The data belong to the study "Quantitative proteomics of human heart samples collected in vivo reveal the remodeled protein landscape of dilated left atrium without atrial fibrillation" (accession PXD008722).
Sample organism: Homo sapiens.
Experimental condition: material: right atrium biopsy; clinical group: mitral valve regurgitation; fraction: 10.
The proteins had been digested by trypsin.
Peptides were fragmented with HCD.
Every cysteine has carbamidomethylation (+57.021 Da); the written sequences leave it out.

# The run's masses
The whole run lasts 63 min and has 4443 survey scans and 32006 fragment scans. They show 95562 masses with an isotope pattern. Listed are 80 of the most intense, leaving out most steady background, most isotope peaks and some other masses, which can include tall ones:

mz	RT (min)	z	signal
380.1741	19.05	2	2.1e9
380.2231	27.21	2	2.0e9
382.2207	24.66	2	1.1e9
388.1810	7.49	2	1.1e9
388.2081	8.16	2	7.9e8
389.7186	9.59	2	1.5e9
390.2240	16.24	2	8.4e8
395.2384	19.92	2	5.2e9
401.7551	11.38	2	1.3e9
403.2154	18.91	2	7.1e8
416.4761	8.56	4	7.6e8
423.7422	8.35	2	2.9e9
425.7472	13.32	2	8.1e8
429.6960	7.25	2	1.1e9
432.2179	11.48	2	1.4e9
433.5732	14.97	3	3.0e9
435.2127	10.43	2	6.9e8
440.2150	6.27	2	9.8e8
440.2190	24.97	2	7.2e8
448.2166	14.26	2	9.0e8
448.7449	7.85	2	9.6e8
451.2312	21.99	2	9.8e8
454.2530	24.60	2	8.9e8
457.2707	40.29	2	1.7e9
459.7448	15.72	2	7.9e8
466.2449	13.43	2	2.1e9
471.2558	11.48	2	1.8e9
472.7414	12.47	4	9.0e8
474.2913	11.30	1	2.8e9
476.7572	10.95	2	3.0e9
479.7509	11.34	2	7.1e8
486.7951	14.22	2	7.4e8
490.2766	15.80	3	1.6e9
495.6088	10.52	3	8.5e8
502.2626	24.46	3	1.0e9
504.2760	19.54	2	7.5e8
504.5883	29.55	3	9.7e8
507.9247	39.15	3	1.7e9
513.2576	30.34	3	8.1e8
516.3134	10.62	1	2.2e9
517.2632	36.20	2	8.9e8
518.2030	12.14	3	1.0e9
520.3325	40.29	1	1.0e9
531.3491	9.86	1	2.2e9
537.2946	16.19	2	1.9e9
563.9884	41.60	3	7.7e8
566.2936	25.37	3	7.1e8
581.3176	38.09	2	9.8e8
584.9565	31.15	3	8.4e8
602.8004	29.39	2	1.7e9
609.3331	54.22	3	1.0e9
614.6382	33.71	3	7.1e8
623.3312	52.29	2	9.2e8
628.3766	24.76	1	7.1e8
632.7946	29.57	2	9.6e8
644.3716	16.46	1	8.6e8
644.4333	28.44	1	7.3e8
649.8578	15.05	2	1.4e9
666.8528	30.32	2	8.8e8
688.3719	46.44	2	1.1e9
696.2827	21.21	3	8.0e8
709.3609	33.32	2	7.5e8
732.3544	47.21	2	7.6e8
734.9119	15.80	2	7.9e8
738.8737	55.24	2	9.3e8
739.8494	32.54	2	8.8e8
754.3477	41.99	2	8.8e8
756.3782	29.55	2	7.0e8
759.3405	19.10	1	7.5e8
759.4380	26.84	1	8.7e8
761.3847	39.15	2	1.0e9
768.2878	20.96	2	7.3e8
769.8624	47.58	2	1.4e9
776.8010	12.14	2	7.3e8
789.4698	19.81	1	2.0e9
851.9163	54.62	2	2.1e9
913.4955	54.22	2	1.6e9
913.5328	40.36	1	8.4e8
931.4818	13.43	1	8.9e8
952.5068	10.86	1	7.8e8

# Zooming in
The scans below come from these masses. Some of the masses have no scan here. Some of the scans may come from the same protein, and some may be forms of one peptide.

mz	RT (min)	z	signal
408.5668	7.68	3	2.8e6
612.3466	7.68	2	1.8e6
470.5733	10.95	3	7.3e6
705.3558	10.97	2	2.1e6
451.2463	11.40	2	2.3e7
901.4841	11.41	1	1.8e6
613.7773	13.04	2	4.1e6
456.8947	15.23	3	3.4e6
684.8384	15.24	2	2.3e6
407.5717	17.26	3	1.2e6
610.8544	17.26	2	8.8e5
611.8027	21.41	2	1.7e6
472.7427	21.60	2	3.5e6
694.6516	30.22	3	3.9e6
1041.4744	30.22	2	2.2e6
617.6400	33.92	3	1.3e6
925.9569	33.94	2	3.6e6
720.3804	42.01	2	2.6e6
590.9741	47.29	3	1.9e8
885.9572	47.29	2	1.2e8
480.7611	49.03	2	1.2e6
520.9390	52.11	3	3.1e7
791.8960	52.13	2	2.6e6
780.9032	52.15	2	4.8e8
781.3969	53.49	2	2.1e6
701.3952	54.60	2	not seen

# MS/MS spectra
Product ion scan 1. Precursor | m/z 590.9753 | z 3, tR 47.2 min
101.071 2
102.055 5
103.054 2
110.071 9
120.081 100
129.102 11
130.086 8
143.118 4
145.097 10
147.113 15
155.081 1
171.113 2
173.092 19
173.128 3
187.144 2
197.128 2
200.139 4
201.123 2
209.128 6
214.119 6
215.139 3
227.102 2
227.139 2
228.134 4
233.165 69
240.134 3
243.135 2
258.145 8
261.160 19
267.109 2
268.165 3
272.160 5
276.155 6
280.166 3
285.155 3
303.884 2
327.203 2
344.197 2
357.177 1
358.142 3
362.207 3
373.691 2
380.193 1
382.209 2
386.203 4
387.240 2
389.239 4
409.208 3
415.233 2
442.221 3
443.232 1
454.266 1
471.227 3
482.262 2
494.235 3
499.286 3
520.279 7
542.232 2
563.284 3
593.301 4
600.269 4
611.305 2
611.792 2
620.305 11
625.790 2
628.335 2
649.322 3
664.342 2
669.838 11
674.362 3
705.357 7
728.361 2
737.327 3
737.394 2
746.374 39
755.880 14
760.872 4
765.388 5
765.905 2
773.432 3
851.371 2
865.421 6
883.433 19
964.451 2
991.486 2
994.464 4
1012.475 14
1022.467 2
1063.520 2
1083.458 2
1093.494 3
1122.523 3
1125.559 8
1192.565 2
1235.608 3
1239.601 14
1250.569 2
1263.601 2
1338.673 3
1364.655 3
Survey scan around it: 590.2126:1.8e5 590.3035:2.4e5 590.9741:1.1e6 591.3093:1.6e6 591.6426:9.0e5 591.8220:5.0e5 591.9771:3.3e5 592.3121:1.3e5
Putative peptide: FLTAVNLEHPEMLEK - secure
From: Glutathione S-transferase kappa 1 (GSTK1, Q9Y2Q3)
Marked peaks:
102.06 → immonium E
110.07 → immonium H
120.08 → immonium F
129.10 → y1-H2O
130.09 → y1-NH3
143.12 → int. AV-CO
145.10 → int. TA-CO
147.11 → y1
155.08 → int. TA-H2O
171.11 → int. AV
173.09 → int. TA
187.14 → int. LT-CO
197.13 → int. LT-H2O
200.14 → int. NL-CO
214.12 → int. VN
215.14 → int. LT
227.10 → int. PE
228.13 → int. NL
233.17 → a2
243.14 → int. LE
258.15 → y2-H2O
261.16 → b2
267.11 → int. EH
272.16 → int. TAV
276.16 → y2
285.16 → int. AVN
327.20 → int. VNL
344.20 → b3-H2O
357.18 → int. NLE
358.14 → int. PEM
362.21 → b3
373.69 → y6++
380.19 → int. LEH
386.20 → int. TAVN
389.24 → y3
415.23 → b4-H2O
442.22 → y7++
471.23 → int. PEML
494.24 → int. NLEH
520.28 → y4
563.28 → y9++
600.27 → int. PEMLE
611.31 → y10-H2O++
611.79 → y10-NH3++
620.31 → y10++
649.32 → y5
669.84 → y11++
705.36 → y12++
728.36 → y6-H2O
746.37 → y6
755.88 → y13++
865.42 → y7-H2O
883.43 → y7
994.46 → y8-H2O
1012.48 → y8
1125.56 → y9
1239.60 → y10
1338.67 → y11
1364.66 → b12-H2O

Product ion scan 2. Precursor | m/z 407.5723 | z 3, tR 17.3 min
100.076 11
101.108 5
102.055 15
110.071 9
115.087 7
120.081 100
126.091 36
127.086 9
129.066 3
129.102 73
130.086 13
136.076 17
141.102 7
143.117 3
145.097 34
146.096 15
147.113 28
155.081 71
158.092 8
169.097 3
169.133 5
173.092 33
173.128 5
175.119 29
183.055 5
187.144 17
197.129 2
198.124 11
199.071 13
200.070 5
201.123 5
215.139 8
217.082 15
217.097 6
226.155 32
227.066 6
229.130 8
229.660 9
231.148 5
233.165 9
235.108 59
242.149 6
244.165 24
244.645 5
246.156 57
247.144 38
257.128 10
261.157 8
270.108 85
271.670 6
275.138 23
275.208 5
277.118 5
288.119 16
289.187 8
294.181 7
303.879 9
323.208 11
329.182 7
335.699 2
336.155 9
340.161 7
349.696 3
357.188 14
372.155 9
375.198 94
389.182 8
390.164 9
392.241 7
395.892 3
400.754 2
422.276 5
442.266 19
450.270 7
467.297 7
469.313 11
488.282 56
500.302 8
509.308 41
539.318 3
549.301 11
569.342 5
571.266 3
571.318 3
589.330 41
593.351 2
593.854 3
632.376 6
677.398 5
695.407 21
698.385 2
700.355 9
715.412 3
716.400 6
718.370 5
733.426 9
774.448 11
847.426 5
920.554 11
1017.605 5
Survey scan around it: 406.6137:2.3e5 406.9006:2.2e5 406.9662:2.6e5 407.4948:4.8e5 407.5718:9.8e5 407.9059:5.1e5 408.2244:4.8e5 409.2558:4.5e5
Putative peptide: KKVFETLEAR - secure
From: Nuclear factor NF-kappa-B p105 subunit (NFKB1, P19838)
Marked peaks:
101.11 → a1
102.06 → immonium E
120.08 → immonium F
129.10 → b2++
158.09 → y1-NH3
175.12 → y1
229.13 → y2-NH3
244.65 → y4++
246.16 → y2
357.19 → y3-H2O
375.20 → y3
488.28 → y4
571.32 → y5-H2O
589.33 → y5
632.38 → b5
700.36 → y6-H2O
715.41 → b6-H2O
716.40 → b6-NH3
718.37 → y6
733.43 → b6
847.43 → y7-H2O

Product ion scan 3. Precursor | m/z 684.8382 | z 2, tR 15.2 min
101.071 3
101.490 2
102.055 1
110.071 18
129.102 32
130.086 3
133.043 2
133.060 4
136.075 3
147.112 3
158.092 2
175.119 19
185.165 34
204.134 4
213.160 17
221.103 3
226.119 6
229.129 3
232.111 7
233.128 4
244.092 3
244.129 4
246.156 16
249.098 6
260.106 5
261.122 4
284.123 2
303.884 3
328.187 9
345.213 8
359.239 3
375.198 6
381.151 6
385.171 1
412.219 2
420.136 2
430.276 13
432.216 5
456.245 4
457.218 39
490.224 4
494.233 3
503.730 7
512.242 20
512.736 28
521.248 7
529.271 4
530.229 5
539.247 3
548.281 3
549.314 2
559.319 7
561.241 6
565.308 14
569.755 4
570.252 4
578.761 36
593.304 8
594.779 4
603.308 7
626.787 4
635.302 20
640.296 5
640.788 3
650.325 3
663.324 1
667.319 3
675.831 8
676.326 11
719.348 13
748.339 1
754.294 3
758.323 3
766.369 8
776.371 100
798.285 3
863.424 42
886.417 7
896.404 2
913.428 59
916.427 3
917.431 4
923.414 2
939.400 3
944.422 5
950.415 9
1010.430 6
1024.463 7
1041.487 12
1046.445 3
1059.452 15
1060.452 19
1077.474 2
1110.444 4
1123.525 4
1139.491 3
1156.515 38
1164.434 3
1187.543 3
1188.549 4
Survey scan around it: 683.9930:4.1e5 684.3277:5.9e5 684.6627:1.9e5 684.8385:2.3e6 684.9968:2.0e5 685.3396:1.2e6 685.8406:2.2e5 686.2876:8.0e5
Putative peptide: VIDQHGCEAIAR - secure
From: RILP-like protein 1 (RILPL1, Q5EBL4)
Marked peaks:
101.07 → immonium Q
102.06 → immonium E
110.07 → immonium H
133.04 → immonium C(cam)
158.09 → y1-NH3
175.12 → y1
185.17 → a2
213.16 → b2
229.13 → y2-NH3
244.09 → int. DQ
246.16 → y2
328.19 → b3
359.24 → y3
381.15 → int. DQH
430.28 → y4
456.25 → b4
457.22 → y8++
494.23 → int. IDQH
512.24 → y9-H2O++
512.74 → y9-NH3++
521.25 → y9++
559.32 → y5
565.31 → a5
569.76 → y10-H2O++
570.25 → y10-NH3++
578.76 → y10++
593.30 → b5
626.79 → y11-NH3++
635.30 → y11++
650.33 → b6
675.83 → parent-H2O++
676.33 → parent-NH3++
719.35 → y6
776.37 → y7
896.40 → y8-NH3
913.43 → y8
939.40 → b8
1010.43 → b9
1024.46 → y9-NH3
1041.49 → y9
1123.53 → b10
1139.49 → y10-NH3
1156.52 → y10

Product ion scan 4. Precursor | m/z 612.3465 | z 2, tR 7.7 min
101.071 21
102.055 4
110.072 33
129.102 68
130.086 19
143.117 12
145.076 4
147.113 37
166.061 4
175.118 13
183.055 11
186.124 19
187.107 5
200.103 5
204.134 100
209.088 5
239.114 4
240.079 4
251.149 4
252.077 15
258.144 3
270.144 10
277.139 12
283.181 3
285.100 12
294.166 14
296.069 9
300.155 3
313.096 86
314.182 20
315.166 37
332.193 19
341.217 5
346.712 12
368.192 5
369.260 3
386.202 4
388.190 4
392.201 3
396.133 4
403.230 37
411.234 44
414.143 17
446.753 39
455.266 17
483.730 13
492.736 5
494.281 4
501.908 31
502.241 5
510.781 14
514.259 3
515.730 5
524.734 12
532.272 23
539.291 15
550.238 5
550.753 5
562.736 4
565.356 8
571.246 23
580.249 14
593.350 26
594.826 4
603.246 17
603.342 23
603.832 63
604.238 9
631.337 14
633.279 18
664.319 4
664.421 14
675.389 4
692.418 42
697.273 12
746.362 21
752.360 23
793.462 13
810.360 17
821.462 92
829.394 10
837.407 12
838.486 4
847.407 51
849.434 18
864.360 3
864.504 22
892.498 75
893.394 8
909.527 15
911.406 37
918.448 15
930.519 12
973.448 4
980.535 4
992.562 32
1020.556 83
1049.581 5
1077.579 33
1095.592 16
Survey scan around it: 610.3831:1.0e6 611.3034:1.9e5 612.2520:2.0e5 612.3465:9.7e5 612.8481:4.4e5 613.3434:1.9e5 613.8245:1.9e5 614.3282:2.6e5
Putative peptide: HRVTVVEAQGK - secure
From: RILP-like protein 1 (RILPL1, Q5EBL4)
Marked peaks:
101.07 → immonium Q
102.06 → immonium E
110.07 → immonium H
129.10 → y1-H2O
130.09 → y1-NH3
147.11 → y1
186.12 → y2-H2O
187.11 → y2-NH3
200.10 → int. AQ
204.13 → y2
277.14 → b2-NH3
294.17 → b2
300.16 → int. VEA
314.18 → y3-H2O
315.17 → y3-NH3
332.19 → y3
346.71 → b6++
386.20 → y4-NH3
403.23 → y4
411.23 → b7++
446.75 → b8++
494.28 → b4
510.78 → b9++
514.26 → y5-H2O
532.27 → y5
539.29 → b10++
565.36 → a5
593.35 → b5
603.34 → parent-H2O++
603.83 → parent-NH3++
631.34 → y6
664.42 → a6
675.39 → b6-NH3
692.42 → b6
793.46 → a7
821.46 → b7
864.50 → a8
892.50 → b8
930.52 → y9
992.56 → a9
1020.56 → b9
1049.58 → a10
1077.58 → b10

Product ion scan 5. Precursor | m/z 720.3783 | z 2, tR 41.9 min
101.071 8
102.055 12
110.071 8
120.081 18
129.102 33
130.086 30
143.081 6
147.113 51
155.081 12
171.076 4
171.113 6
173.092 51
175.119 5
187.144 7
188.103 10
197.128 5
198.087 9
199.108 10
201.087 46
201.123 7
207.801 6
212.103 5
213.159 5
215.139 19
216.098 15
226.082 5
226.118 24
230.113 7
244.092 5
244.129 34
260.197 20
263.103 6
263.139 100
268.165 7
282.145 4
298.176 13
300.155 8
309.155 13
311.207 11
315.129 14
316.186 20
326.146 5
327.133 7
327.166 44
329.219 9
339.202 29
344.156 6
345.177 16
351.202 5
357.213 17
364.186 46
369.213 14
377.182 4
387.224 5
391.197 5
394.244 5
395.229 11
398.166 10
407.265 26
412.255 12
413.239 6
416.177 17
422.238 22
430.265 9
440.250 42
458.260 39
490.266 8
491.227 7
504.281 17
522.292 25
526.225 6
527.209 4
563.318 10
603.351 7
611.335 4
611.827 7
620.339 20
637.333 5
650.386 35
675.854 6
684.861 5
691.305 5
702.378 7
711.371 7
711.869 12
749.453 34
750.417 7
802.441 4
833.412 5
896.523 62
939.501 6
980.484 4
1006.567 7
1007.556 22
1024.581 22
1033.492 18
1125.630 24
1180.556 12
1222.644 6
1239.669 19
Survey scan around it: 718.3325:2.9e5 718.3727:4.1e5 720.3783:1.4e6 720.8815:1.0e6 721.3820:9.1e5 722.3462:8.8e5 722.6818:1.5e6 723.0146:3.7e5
Putative peptide: AENTQFVKDFLK - secure
From: Heme oxygenase 2 (HMOX2, P30519)
Marked peaks:
101.07 → immonium Q
102.06 → immonium E
120.08 → immonium F
129.10 → y1-H2O
130.09 → y1-NH3
147.11 → y1
173.09 → a2
188.10 → int. NT-CO
198.09 → int. NT-H2O
201.09 → b2
212.10 → int. TQ-H2O
216.10 → int. NT
226.08 → int. EN-H2O
230.11 → int. TQ
244.09 → int. EN
244.13 → int. KD
260.20 → y2
263.10 → int. DF
315.13 → b3
326.15 → int. NTQ-H2O
344.16 → int. NTQ
377.18 → int. TQF
391.20 → int. KDF
398.17 → b4-H2O
407.27 → y3
416.18 → b4
440.25 → y7-NH3++
490.27 → int. FVKD
491.23 → int. NTQF
504.28 → y4-H2O
522.29 → y4
526.23 → b5-H2O
527.21 → b5-NH3
563.32 → y9++
611.34 → y10-H2O++
611.83 → y10-NH3++
620.34 → y10++
650.39 → y5
675.85 → y11-H2O++
684.86 → y11++
691.31 → b6
711.37 → parent-H2O++
711.87 → parent-NH3++
749.45 → y6
896.52 → y7
1006.57 → y8-H2O
1007.56 → y8-NH3
1024.58 → y8
1033.49 → b9
1125.63 → y9
1180.56 → b10
1222.64 → y10-NH3
1239.67 → y10

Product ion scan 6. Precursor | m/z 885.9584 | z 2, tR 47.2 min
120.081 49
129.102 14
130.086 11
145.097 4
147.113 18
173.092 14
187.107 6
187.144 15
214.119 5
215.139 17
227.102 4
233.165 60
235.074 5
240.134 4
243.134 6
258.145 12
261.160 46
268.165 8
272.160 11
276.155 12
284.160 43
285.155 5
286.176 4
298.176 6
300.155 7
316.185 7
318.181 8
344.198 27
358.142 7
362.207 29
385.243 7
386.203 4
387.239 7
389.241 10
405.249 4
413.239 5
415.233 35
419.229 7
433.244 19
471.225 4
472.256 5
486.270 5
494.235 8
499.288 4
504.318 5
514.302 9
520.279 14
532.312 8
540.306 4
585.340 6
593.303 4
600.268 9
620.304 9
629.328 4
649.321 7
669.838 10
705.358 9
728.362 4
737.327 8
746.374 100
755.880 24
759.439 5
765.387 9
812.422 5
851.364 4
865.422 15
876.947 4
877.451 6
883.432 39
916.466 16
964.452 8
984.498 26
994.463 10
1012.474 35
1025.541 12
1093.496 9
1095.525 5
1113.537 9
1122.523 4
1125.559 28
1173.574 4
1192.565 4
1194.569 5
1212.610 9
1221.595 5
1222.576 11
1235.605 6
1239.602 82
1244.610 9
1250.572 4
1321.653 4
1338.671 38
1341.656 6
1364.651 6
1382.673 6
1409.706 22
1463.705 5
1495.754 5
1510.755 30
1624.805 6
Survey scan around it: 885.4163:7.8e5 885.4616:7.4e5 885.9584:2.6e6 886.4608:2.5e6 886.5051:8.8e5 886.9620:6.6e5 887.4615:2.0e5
Same neutral mass as scan 1, at another charge and at about the same time. Recurring here: that scan's y8, y9, y10, y10++, y11, y11++, y12++ and y13++.
Putative peptide: FLTAVNLEHPEMLEK - secure
From: Glutathione S-transferase kappa 1 (GSTK1, Q9Y2Q3)
Marked peaks:
120.08 → immonium F
129.10 → y1-H2O
130.09 → y1-NH3
145.10 → int. TA-CO
147.11 → y1
173.09 → int. TA
187.14 → int. LT-CO
214.12 → int. VN
215.14 → int. LT
227.10 → int. PE
233.17 → a2
243.13 → int. LE
258.15 → y2-H2O
261.16 → b2
268.17 → int. LTA-H2O
272.16 → int. TAV
276.16 → y2
285.16 → int. AVN
286.18 → int. LTA
344.20 → b3-H2O
358.14 → int. PEM
362.21 → b3
385.24 → int. LTAV
386.20 → int. TAVN
389.24 → y3
405.25 → a4
415.23 → b4-H2O
433.24 → b4
471.23 → int. PEML
494.24 → int. NLEH
504.32 → a5
514.30 → b5-H2O
520.28 → y4
532.31 → b5
600.27 → int. PEMLE
620.30 → y10++
629.33 → b6-NH3
649.32 → y5
669.84 → y11++
705.36 → y12++
728.36 → y6-H2O
746.37 → y6
755.88 → y13++
759.44 → b7
812.42 → y14++
865.42 → y7-H2O
876.95 → parent-H2O++
877.45 → parent-NH3++
883.43 → y7
994.46 → y8-H2O
1012.47 → y8
1025.54 → b9
1125.56 → y9
1221.60 → y10-H2O
1222.58 → y10-NH3
1239.60 → y10
1321.65 → y11-NH3
1338.67 → y11
1382.67 → b12
1409.71 → y12
1495.75 → b13
1510.76 → y13
1624.81 → b14

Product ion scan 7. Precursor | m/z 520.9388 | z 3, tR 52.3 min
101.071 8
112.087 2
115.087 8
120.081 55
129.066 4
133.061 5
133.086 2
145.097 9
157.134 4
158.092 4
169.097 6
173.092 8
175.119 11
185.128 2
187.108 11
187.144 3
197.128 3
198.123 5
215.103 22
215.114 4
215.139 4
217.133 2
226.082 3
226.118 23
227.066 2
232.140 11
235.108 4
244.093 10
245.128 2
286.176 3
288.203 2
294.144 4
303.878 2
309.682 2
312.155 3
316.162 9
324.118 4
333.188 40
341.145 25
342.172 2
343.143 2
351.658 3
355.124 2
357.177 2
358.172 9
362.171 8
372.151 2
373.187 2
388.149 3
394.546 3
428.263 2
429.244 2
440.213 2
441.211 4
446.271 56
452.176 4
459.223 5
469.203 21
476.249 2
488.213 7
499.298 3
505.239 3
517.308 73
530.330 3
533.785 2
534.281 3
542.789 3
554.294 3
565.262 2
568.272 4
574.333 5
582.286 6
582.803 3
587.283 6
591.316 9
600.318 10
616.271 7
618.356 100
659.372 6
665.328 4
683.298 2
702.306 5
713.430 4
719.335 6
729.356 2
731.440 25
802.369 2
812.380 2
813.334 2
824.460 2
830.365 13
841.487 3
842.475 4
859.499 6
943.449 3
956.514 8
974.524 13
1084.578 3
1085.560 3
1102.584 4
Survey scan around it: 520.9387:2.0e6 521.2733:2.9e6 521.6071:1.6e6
Putative peptide: VDFPQDQLTALTGR - secure
From: Malate dehydrogenase, mitochondrial (MDH2, P40926)
Marked peaks:
101.07 → immonium Q
112.09 → immonium R-NH3
120.08 → immonium F
145.10 → int. TA-CO
157.13 → int. AL-CO
158.09 → y1-NH3
173.09 → int. TA
175.12 → y1
185.13 → int. AL
187.11 → a2
187.14 → int. LT-CO
197.13 → int. LT-H2O
198.12 → int. PQ-CO
215.10 → b2
215.11 → y2-NH3
215.14 → int. LT
217.13 → int. FP-CO
226.12 → int. PQ
232.14 → y2
244.09 → int. QD
245.13 → int. FP
286.18 → int. LTA
309.68 → y6++
316.16 → y3-NH3
333.19 → y3
341.15 → int. PQD
357.18 → int. DQL
362.17 → b3
372.15 → int. QDQ
373.19 → int. FPQ
428.26 → y4-H2O
429.24 → y4-NH3
441.21 → b4-H2O
446.27 → y4
459.22 → b4
469.20 → int. PQDQ
488.21 → int. DFPQ
499.30 → y5-H2O
517.31 → y5
542.79 → y10-H2O++
582.29 → int. PQDQL
587.28 → b5
591.32 → y11-H2O++
600.32 → y11++
618.36 → y6
702.31 → b6
713.43 → y7-H2O
731.44 → y7
802.37 → a7
813.33 → b7-NH3
830.37 → b7
841.49 → y8-H2O
842.48 → y8-NH3
859.50 → y8
943.45 → b8
956.51 → y9-H2O
974.52 → y9
1084.58 → y10-H2O
1085.56 → y10-NH3
1102.58 → y10

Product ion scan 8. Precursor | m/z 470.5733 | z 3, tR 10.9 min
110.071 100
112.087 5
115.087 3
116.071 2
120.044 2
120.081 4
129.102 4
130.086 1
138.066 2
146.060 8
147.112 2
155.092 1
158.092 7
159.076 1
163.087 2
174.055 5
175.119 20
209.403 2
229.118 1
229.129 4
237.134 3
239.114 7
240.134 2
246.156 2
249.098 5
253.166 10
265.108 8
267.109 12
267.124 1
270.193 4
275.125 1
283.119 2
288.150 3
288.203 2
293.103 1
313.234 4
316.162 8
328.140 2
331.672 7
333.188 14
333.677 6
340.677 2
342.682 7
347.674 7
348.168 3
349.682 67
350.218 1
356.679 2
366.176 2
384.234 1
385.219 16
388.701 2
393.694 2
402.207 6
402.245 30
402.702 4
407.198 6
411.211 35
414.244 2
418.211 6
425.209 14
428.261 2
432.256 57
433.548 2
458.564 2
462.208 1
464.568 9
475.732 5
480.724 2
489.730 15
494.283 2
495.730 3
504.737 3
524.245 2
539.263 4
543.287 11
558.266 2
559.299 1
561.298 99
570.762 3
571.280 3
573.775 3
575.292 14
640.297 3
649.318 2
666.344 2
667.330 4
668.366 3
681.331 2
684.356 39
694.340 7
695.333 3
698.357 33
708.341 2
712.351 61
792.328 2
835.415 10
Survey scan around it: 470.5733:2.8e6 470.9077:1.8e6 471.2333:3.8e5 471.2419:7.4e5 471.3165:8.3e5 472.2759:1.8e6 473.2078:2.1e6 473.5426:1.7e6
Putative peptide: LRDW[Trp->Kynurenin]HHEVSAR - probable
From: Isoform 3 of PDZ and LIM domain protein 5 (PDLIM5, Q96HC4-3) (or a close relative)
Marked peaks:
110.07 → immonium H
112.09 → immonium R-NH3
158.09 → y1-NH3
159.08 → int. SA
175.12 → y1
229.12 → int. EV
229.13 → y2-NH3
239.11 → int. HE-CO
246.16 → y2
249.10 → int. HE-H2O
253.17 → b2-NH3
267.11 → int. HE
270.19 → b2
275.13 → int. HH
288.15 → b4++
316.16 → y3-NH3
328.14 → int. W[Trp->Kynurenin]H
333.19 → y3
340.68 → y6-H2O++
347.67 → b5-H2O++
348.17 → b5-NH3++
349.68 → y6++
356.68 → b5++
366.18 → int. HEV
385.22 → b3
414.24 → y4-H2O
418.21 → y7++
425.21 → b6++
432.26 → y4
462.21 → int. RDW[Trp->Kynurenin]
464.57 → parent-H2O+++
480.72 → b7-H2O++
489.73 → b7++
504.74 → y8-NH3++
539.26 → b8++
543.29 → y5-H2O
558.27 → b4-NH3
561.30 → y5
570.76 → y9++
573.78 → b9-H2O++
575.29 → b4
640.30 → y10-NH3++
681.33 → y6-NH3
684.36 → a5
694.34 → b5-H2O
698.36 → y6
712.35 → b5
835.42 → y7

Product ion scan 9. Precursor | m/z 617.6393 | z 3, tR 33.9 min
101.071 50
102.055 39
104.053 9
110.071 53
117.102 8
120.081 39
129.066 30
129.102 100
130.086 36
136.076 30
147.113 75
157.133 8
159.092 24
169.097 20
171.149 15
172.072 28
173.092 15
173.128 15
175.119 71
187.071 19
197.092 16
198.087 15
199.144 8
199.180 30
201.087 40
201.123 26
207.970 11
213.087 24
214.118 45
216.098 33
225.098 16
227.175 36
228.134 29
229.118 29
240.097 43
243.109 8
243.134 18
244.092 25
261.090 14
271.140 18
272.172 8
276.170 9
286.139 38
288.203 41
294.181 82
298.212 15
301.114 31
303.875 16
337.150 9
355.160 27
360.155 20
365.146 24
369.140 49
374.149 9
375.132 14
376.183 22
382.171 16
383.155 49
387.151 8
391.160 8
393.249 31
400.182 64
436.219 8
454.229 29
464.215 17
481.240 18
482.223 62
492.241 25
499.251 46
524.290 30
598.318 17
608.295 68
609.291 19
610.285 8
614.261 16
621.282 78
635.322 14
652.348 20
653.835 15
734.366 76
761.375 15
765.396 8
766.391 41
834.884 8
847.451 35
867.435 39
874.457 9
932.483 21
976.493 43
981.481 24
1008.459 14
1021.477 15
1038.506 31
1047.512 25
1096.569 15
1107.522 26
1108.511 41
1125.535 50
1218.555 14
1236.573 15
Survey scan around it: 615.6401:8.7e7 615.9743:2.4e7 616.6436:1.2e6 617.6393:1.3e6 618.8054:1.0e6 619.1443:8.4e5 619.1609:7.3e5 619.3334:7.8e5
Putative peptide: VNGEVVQSGNTNQMVFK - secure
From: Oxaloacetate tautomerase FAHD2A, mitochondrial (FAHD2A, Q96GK7)
Marked peaks:
101.07 → immonium Q
102.06 → immonium E
104.05 → immonium M
120.08 → immonium F
129.10 → y1-H2O
130.09 → y1-NH3
147.11 → y1
197.09 → b2-NH3
214.12 → b2
271.14 → b3
276.17 → y2-H2O
286.14 → int. GEV
294.18 → y2
301.11 → int. NGE
374.15 → int. NQM
382.17 → b4-H2O
383.16 → b4-NH3
393.25 → y3
400.18 → b4
481.24 → b5-H2O
482.22 → b5-NH3
499.25 → b5
524.29 → y4
598.32 → b6
635.32 → y5-NH3
652.35 → y5
766.39 → y6
867.44 → y7
981.48 → y8
1021.48 → y9-NH3
1038.51 → y9
1107.52 → y10-H2O
1108.51 → y10-NH3
1125.54 → y10
1236.57 → y11-NH3

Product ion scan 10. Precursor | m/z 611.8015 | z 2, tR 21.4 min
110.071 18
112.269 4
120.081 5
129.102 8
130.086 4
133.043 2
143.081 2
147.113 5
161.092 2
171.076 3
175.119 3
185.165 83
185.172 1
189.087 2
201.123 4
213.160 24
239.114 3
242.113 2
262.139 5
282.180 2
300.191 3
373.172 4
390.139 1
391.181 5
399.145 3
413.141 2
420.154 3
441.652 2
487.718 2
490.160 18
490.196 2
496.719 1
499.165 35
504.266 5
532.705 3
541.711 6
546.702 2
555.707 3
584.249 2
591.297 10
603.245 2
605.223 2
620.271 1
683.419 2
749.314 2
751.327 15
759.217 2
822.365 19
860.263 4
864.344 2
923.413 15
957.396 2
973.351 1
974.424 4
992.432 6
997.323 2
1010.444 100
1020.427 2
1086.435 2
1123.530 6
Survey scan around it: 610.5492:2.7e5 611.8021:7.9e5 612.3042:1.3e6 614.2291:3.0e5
Putative peptide: VISTACSLEDK - secure
From: Quinone oxidoreductase-like protein 1 (CRYZL1, O95825)
Marked peaks:
129.10 → y1-H2O
130.09 → y1-NH3
133.04 → immonium C(cam)
147.11 → y1
161.09 → int. ST-CO
171.08 → int. ST-H2O
185.17 → a2
189.09 → int. ST
201.12 → int. IS
213.16 → b2
262.14 → y2
282.18 → b3-H2O
300.19 → b3
373.17 → y3-H2O
391.18 → y3
420.15 → int. STAC
490.20 → int. CSLE
496.72 → y9-H2O++
504.27 → y4
591.30 → y5
751.33 → y6
822.37 → y7
923.41 → y8
992.43 → y9-H2O
1010.44 → y9
1123.53 → y10

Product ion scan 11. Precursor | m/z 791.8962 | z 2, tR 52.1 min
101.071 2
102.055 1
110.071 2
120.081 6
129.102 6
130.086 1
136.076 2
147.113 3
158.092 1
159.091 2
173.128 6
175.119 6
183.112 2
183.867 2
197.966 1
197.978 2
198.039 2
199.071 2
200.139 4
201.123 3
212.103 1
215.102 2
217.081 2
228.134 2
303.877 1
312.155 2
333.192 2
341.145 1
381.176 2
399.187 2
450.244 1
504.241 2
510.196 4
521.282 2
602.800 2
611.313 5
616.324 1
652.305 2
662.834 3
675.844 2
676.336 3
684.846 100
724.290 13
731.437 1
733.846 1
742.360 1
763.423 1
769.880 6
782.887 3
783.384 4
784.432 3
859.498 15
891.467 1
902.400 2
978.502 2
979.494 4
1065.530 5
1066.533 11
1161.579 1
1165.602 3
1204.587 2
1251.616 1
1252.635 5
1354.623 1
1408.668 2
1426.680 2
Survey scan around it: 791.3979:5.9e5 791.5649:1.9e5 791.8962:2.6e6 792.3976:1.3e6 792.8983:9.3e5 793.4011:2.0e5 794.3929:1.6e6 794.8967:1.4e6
Compared with scan 7, the neutral mass is about 21.98 Da heavier. The peaks in common include that scan's b2, y1, y3, y7 and y8. Moved by the same mass, divided by the ion's charge: that scan's b6 to 724.29, y11++ to 611.31.
Putative peptide: VDFPQDQLTALTGR with a sodium ion in place of a proton (+21.982 Da) (unlocalised) - probable
From: Malate dehydrogenase, mitochondrial (MDH2, P40926)
Marked peaks:
101.07 → immonium Q
120.08 → immonium F
158.09 → y1-NH3
175.12 → y1
215.10 → b2
333.19 → y3
510.20 → int. FPQD[Cation:Na]
602.80 → y11-NH3++
611.31 → y11++
675.84 → y12-H2O++
676.34 → y12-NH3++
684.85 → y12++
724.29 → b6
731.44 → y7
733.85 → y13-NH3++
742.36 → y13++
782.89 → parent-H2O++
783.38 → parent-NH3++
859.50 → y8
978.50 → y9-H2O
1204.59 → y11-NH3
1408.67 → b13

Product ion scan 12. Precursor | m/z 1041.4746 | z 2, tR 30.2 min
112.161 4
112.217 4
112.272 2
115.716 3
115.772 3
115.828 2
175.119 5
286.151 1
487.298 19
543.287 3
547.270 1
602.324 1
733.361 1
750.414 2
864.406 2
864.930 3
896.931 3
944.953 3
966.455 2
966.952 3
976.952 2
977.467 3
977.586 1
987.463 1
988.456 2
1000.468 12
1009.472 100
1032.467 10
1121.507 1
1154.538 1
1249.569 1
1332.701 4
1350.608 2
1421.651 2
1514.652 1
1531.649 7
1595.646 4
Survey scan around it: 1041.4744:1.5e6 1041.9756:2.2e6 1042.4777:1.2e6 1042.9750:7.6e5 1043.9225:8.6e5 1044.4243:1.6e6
Putative peptide: EREM[Oxidation]VATQQEMMDAQLR - secure
From: NADH dehydrogenase [ubiquinone] 1 beta subcomplex subunit 7 (NDUFB7, P17568)
Marked peaks:
175.12 → y1
286.15 → b2
487.30 → y4
602.32 → y5
733.36 → y6
864.41 → y7
944.95 → y16-CH4SO++
976.95 → y16++
1009.47 → parent-CH4SO++
1032.47 → parent-H2O++
1121.51 → y9
1154.54 → b10-CH4SO
1249.57 → y10
1350.61 → y11
1421.65 → y12
1531.65 → b13-CH4SO
1595.65 → b13

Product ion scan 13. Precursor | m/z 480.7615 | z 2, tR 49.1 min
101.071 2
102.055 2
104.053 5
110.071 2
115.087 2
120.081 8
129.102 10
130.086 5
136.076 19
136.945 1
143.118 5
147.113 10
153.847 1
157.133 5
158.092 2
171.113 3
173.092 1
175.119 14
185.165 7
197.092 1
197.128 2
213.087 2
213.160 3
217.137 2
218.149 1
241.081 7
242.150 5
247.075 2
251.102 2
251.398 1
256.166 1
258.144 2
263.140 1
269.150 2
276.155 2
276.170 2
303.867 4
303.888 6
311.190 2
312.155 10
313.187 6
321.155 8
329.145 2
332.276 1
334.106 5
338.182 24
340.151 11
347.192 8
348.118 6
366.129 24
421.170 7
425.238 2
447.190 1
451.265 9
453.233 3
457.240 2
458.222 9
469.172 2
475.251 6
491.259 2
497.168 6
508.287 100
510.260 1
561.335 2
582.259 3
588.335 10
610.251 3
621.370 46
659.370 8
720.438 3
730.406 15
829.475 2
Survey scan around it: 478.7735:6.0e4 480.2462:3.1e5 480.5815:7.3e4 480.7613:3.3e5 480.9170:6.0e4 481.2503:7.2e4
Putative peptide: [Gln->pyro-Glu]-QEVLGLYR - secure
From: LYR motif-containing protein 1 (LYRM1, O43325)
Marked peaks:
101.07 → immonium Q
102.06 → immonium E
136.08 → immonium Y
143.12 → int. LG-CO
158.09 → y1-NH3
171.11 → int. LG
175.12 → y1
185.17 → int. VL-CO
213.09 → a2
213.16 → int. VL
241.08 → b2
311.19 → y5++
312.16 → a3
321.16 → y2-NH3
338.18 → y2
340.15 → b3
425.24 → a4
451.27 → y3
453.23 → b4
491.26 → y4-NH3
508.29 → y4
510.26 → b5
621.37 → y5
720.44 → y6
Likely co-fragmented peptide: YSDMIVAAIQAEK, charge 3, m/z 480.25; its peaks: y1 147.11, b2 251.10, y2 276.16, y3 347.19, b3 366.13, y4 475.25, b4 497.17, y5 588.34, b5 610.25, y6 659.37, y7 730.41, y8 829.48

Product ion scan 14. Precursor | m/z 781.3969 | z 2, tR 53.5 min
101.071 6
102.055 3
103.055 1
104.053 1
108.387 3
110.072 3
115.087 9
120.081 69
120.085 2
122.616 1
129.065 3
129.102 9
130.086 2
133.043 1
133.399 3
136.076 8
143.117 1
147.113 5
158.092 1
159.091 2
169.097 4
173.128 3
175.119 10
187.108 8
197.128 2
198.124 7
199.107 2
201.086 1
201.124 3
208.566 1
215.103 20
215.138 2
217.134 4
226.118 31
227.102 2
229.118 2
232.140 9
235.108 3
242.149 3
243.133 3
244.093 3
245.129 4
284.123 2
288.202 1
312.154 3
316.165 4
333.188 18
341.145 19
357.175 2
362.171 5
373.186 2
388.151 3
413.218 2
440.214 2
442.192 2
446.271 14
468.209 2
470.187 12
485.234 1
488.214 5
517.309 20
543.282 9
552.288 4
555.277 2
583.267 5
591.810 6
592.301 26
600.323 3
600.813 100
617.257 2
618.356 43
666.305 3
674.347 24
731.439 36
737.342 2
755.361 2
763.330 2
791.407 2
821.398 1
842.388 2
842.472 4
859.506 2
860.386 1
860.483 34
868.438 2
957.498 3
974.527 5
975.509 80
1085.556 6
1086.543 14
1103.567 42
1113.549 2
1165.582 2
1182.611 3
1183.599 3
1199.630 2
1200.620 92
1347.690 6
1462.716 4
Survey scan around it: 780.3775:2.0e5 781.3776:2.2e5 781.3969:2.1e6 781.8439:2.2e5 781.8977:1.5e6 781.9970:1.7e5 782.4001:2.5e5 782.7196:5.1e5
Against scan 7, the neutral mass is about 0.98 Da heavier. Recurring here: that scan's b3, y1, y2, y3, y4, y5, y6 and y7. Shifted by that mass, divided by the ion's charge: that scan's y8 to 860.48, y9 to 975.51, y10 to 1103.57, y11++ to 600.81.
Putative peptide: VDFPQDQ[Deamidated]LTALTGR - secure
From: Malate dehydrogenase, mitochondrial (MDH2, P40926)
Marked peaks:
101.07 → immonium Q
120.08 → immonium F
158.09 → y1-NH3
175.12 → y1
187.11 → a2
197.13 → int. LT-H2O
198.12 → int. PQ-CO
215.10 → b2
215.14 → int. LT
217.13 → int. FP-CO
226.12 → int. PQ
232.14 → y2
243.13 → int. Q[Deamidated]L
244.09 → int. QD
245.13 → int. FP
316.17 → y3-NH3
333.19 → y3
341.15 → int. PQD
362.17 → b3
373.19 → int. FPQ
446.27 → y4
470.19 → int. PQDQ[Deamidated]
488.21 → int. DFPQ
517.31 → y5
543.28 → y10-H2O++
552.29 → y10++
591.81 → y11-H2O++
592.30 → y11-NH3++
600.81 → y11++
618.36 → y6
674.35 → y12++
731.44 → y7
842.47 → y8-H2O
860.48 → y8
957.50 → y9-H2O
975.51 → y9
1085.56 → y10-H2O
1086.54 → y10-NH3
1103.57 → y10
1182.61 → y11-H2O
1183.60 → y11-NH3
1200.62 → y11
1347.69 → y12
1462.72 → y13

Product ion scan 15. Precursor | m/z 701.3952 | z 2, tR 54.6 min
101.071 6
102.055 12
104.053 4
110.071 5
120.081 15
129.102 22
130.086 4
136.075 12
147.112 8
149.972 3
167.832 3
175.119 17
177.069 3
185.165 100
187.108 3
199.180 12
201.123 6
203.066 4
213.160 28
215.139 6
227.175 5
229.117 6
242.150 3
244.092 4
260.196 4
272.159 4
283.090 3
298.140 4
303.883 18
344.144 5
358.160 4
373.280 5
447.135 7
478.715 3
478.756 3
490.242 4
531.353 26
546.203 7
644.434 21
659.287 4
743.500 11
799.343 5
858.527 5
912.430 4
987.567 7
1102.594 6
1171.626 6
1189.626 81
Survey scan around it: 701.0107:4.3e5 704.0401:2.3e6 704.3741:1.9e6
Putative peptide: VISDEDVLGTLLK - secure
From: SET domain-containing protein 9 (SETD9, Q8NE22)
Marked peaks:
102.06 → immonium E
129.10 → y1-H2O
130.09 → y1-NH3
147.11 → y1
185.17 → a2
199.18 → int. LL-CO
201.12 → int. IS
203.07 → int. SD
213.16 → b2
215.14 → int. TL
227.18 → int. LL
260.20 → y2
272.16 → int. LGT
344.14 → int. EDV
373.28 → y3
447.14 → int. SDED
531.35 → y5
644.43 → y6
659.29 → b6
743.50 → y7
858.53 → y8
987.57 → y9
1102.59 → y10
1171.63 → y11-H2O
1189.63 → y11

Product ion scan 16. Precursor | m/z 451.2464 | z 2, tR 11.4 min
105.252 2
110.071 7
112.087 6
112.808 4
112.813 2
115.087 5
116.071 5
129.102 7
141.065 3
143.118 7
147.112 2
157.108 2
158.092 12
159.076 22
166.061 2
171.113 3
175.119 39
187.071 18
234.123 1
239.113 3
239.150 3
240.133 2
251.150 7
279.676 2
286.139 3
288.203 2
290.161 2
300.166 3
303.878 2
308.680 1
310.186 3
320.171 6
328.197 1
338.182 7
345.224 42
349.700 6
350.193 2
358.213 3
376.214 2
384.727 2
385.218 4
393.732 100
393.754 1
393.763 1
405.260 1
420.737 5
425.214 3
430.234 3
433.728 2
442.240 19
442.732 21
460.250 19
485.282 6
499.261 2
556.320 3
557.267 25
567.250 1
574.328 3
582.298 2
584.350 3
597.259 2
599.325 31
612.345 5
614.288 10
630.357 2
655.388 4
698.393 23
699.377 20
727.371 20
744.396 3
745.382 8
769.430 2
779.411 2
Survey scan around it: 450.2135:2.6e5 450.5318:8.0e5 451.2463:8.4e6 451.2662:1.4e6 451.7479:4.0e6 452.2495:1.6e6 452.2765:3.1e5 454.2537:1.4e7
Putative peptide: DAVRDGLR - secure
From: T-complex protein 1 subunit zeta (CCT6A, P40227)
Marked peaks:
112.09 → immonium R-NH3
143.12 → int. AV-CO
157.11 → y1-H2O
158.09 → y1-NH3
159.08 → a2
171.11 → int. AV
175.12 → y1
187.07 → b2
286.14 → b3
288.20 → y2
300.17 → y5-NH3++
308.68 → y5++
328.20 → y3-NH3
345.22 → y3
349.70 → y6-NH3++
358.21 → y6++
384.73 → y7-H2O++
385.22 → y7-NH3++
393.73 → y7++
425.21 → b4-NH3
442.24 → b4
442.73 → parent-NH3++
460.25 → y4
557.27 → b5
597.26 → b6-NH3
599.33 → y5-NH3
614.29 → b6
698.39 → y6-NH3
699.38 → a7
727.37 → b7
769.43 → y7-NH3

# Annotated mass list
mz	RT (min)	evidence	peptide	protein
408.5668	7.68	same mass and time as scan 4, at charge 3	HRVTVVEAQGK	RILPL1
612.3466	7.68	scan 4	HRVTVVEAQGK	RILPL1
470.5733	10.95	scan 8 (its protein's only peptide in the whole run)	LRDW[Trp->Kynurenin]HHEVSAR	PDLIM5 (or a close relative) (rests on one peptide)
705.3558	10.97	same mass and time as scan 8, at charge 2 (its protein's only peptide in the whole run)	LRDW[Trp->Kynurenin]HHEVSAR	PDLIM5 (or a close relative) (rests on one peptide)
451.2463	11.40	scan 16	DAVRDGLR	CCT6A
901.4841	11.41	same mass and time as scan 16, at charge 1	DAVRDGLR	CCT6A
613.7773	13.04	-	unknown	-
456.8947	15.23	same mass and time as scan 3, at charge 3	VIDQHGCEAIAR	RILPL1
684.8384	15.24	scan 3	VIDQHGCEAIAR	RILPL1
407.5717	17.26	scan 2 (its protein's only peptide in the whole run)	KKVFETLEAR	NFKB1 (rests on one peptide)
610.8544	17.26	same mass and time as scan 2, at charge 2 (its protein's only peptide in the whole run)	KKVFETLEAR	NFKB1 (rests on one peptide)
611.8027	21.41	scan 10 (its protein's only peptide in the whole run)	VISTACSLEDK	CRYZL1 (rests on one peptide)
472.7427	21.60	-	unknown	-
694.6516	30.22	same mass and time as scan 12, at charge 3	EREM[Oxidation]VATQQEMMDAQLR	NDUFB7
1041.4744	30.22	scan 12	EREM[Oxidation]VATQQEMMDAQLR	NDUFB7
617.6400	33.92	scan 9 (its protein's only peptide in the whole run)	VNGEVVQSGNTNQMVFK	FAHD2A (rests on one peptide)
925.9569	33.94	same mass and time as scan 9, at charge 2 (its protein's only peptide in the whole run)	VNGEVVQSGNTNQMVFK	FAHD2A (rests on one peptide)
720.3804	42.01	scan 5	AENTQFVKDFLK	HMOX2
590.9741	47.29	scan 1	FLTAVNLEHPEMLEK	GSTK1
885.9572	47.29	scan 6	FLTAVNLEHPEMLEK	GSTK1
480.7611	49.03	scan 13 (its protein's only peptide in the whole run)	[Gln->pyro-Glu]-QEVLGLYR	LYRM1 (rests on one peptide)
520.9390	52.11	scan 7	VDFPQDQLTALTGR	MDH2
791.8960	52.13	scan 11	VDFPQDQLTALTGR plus a sodium ion in place of a proton (+21.982 Da), site not determined	MDH2
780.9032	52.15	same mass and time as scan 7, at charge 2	VDFPQDQLTALTGR	MDH2
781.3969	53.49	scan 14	VDFPQDQ[Deamidated]LTALTGR	MDH2
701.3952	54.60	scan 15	VISDEDVLGTLLK	SETD9

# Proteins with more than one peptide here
- Scans 3 and 4: 2 peptides of RILP-like protein 1 (RILPL1, Q5EBL4). These scans cover residues 41-52 and 210-220 of its 403 residues.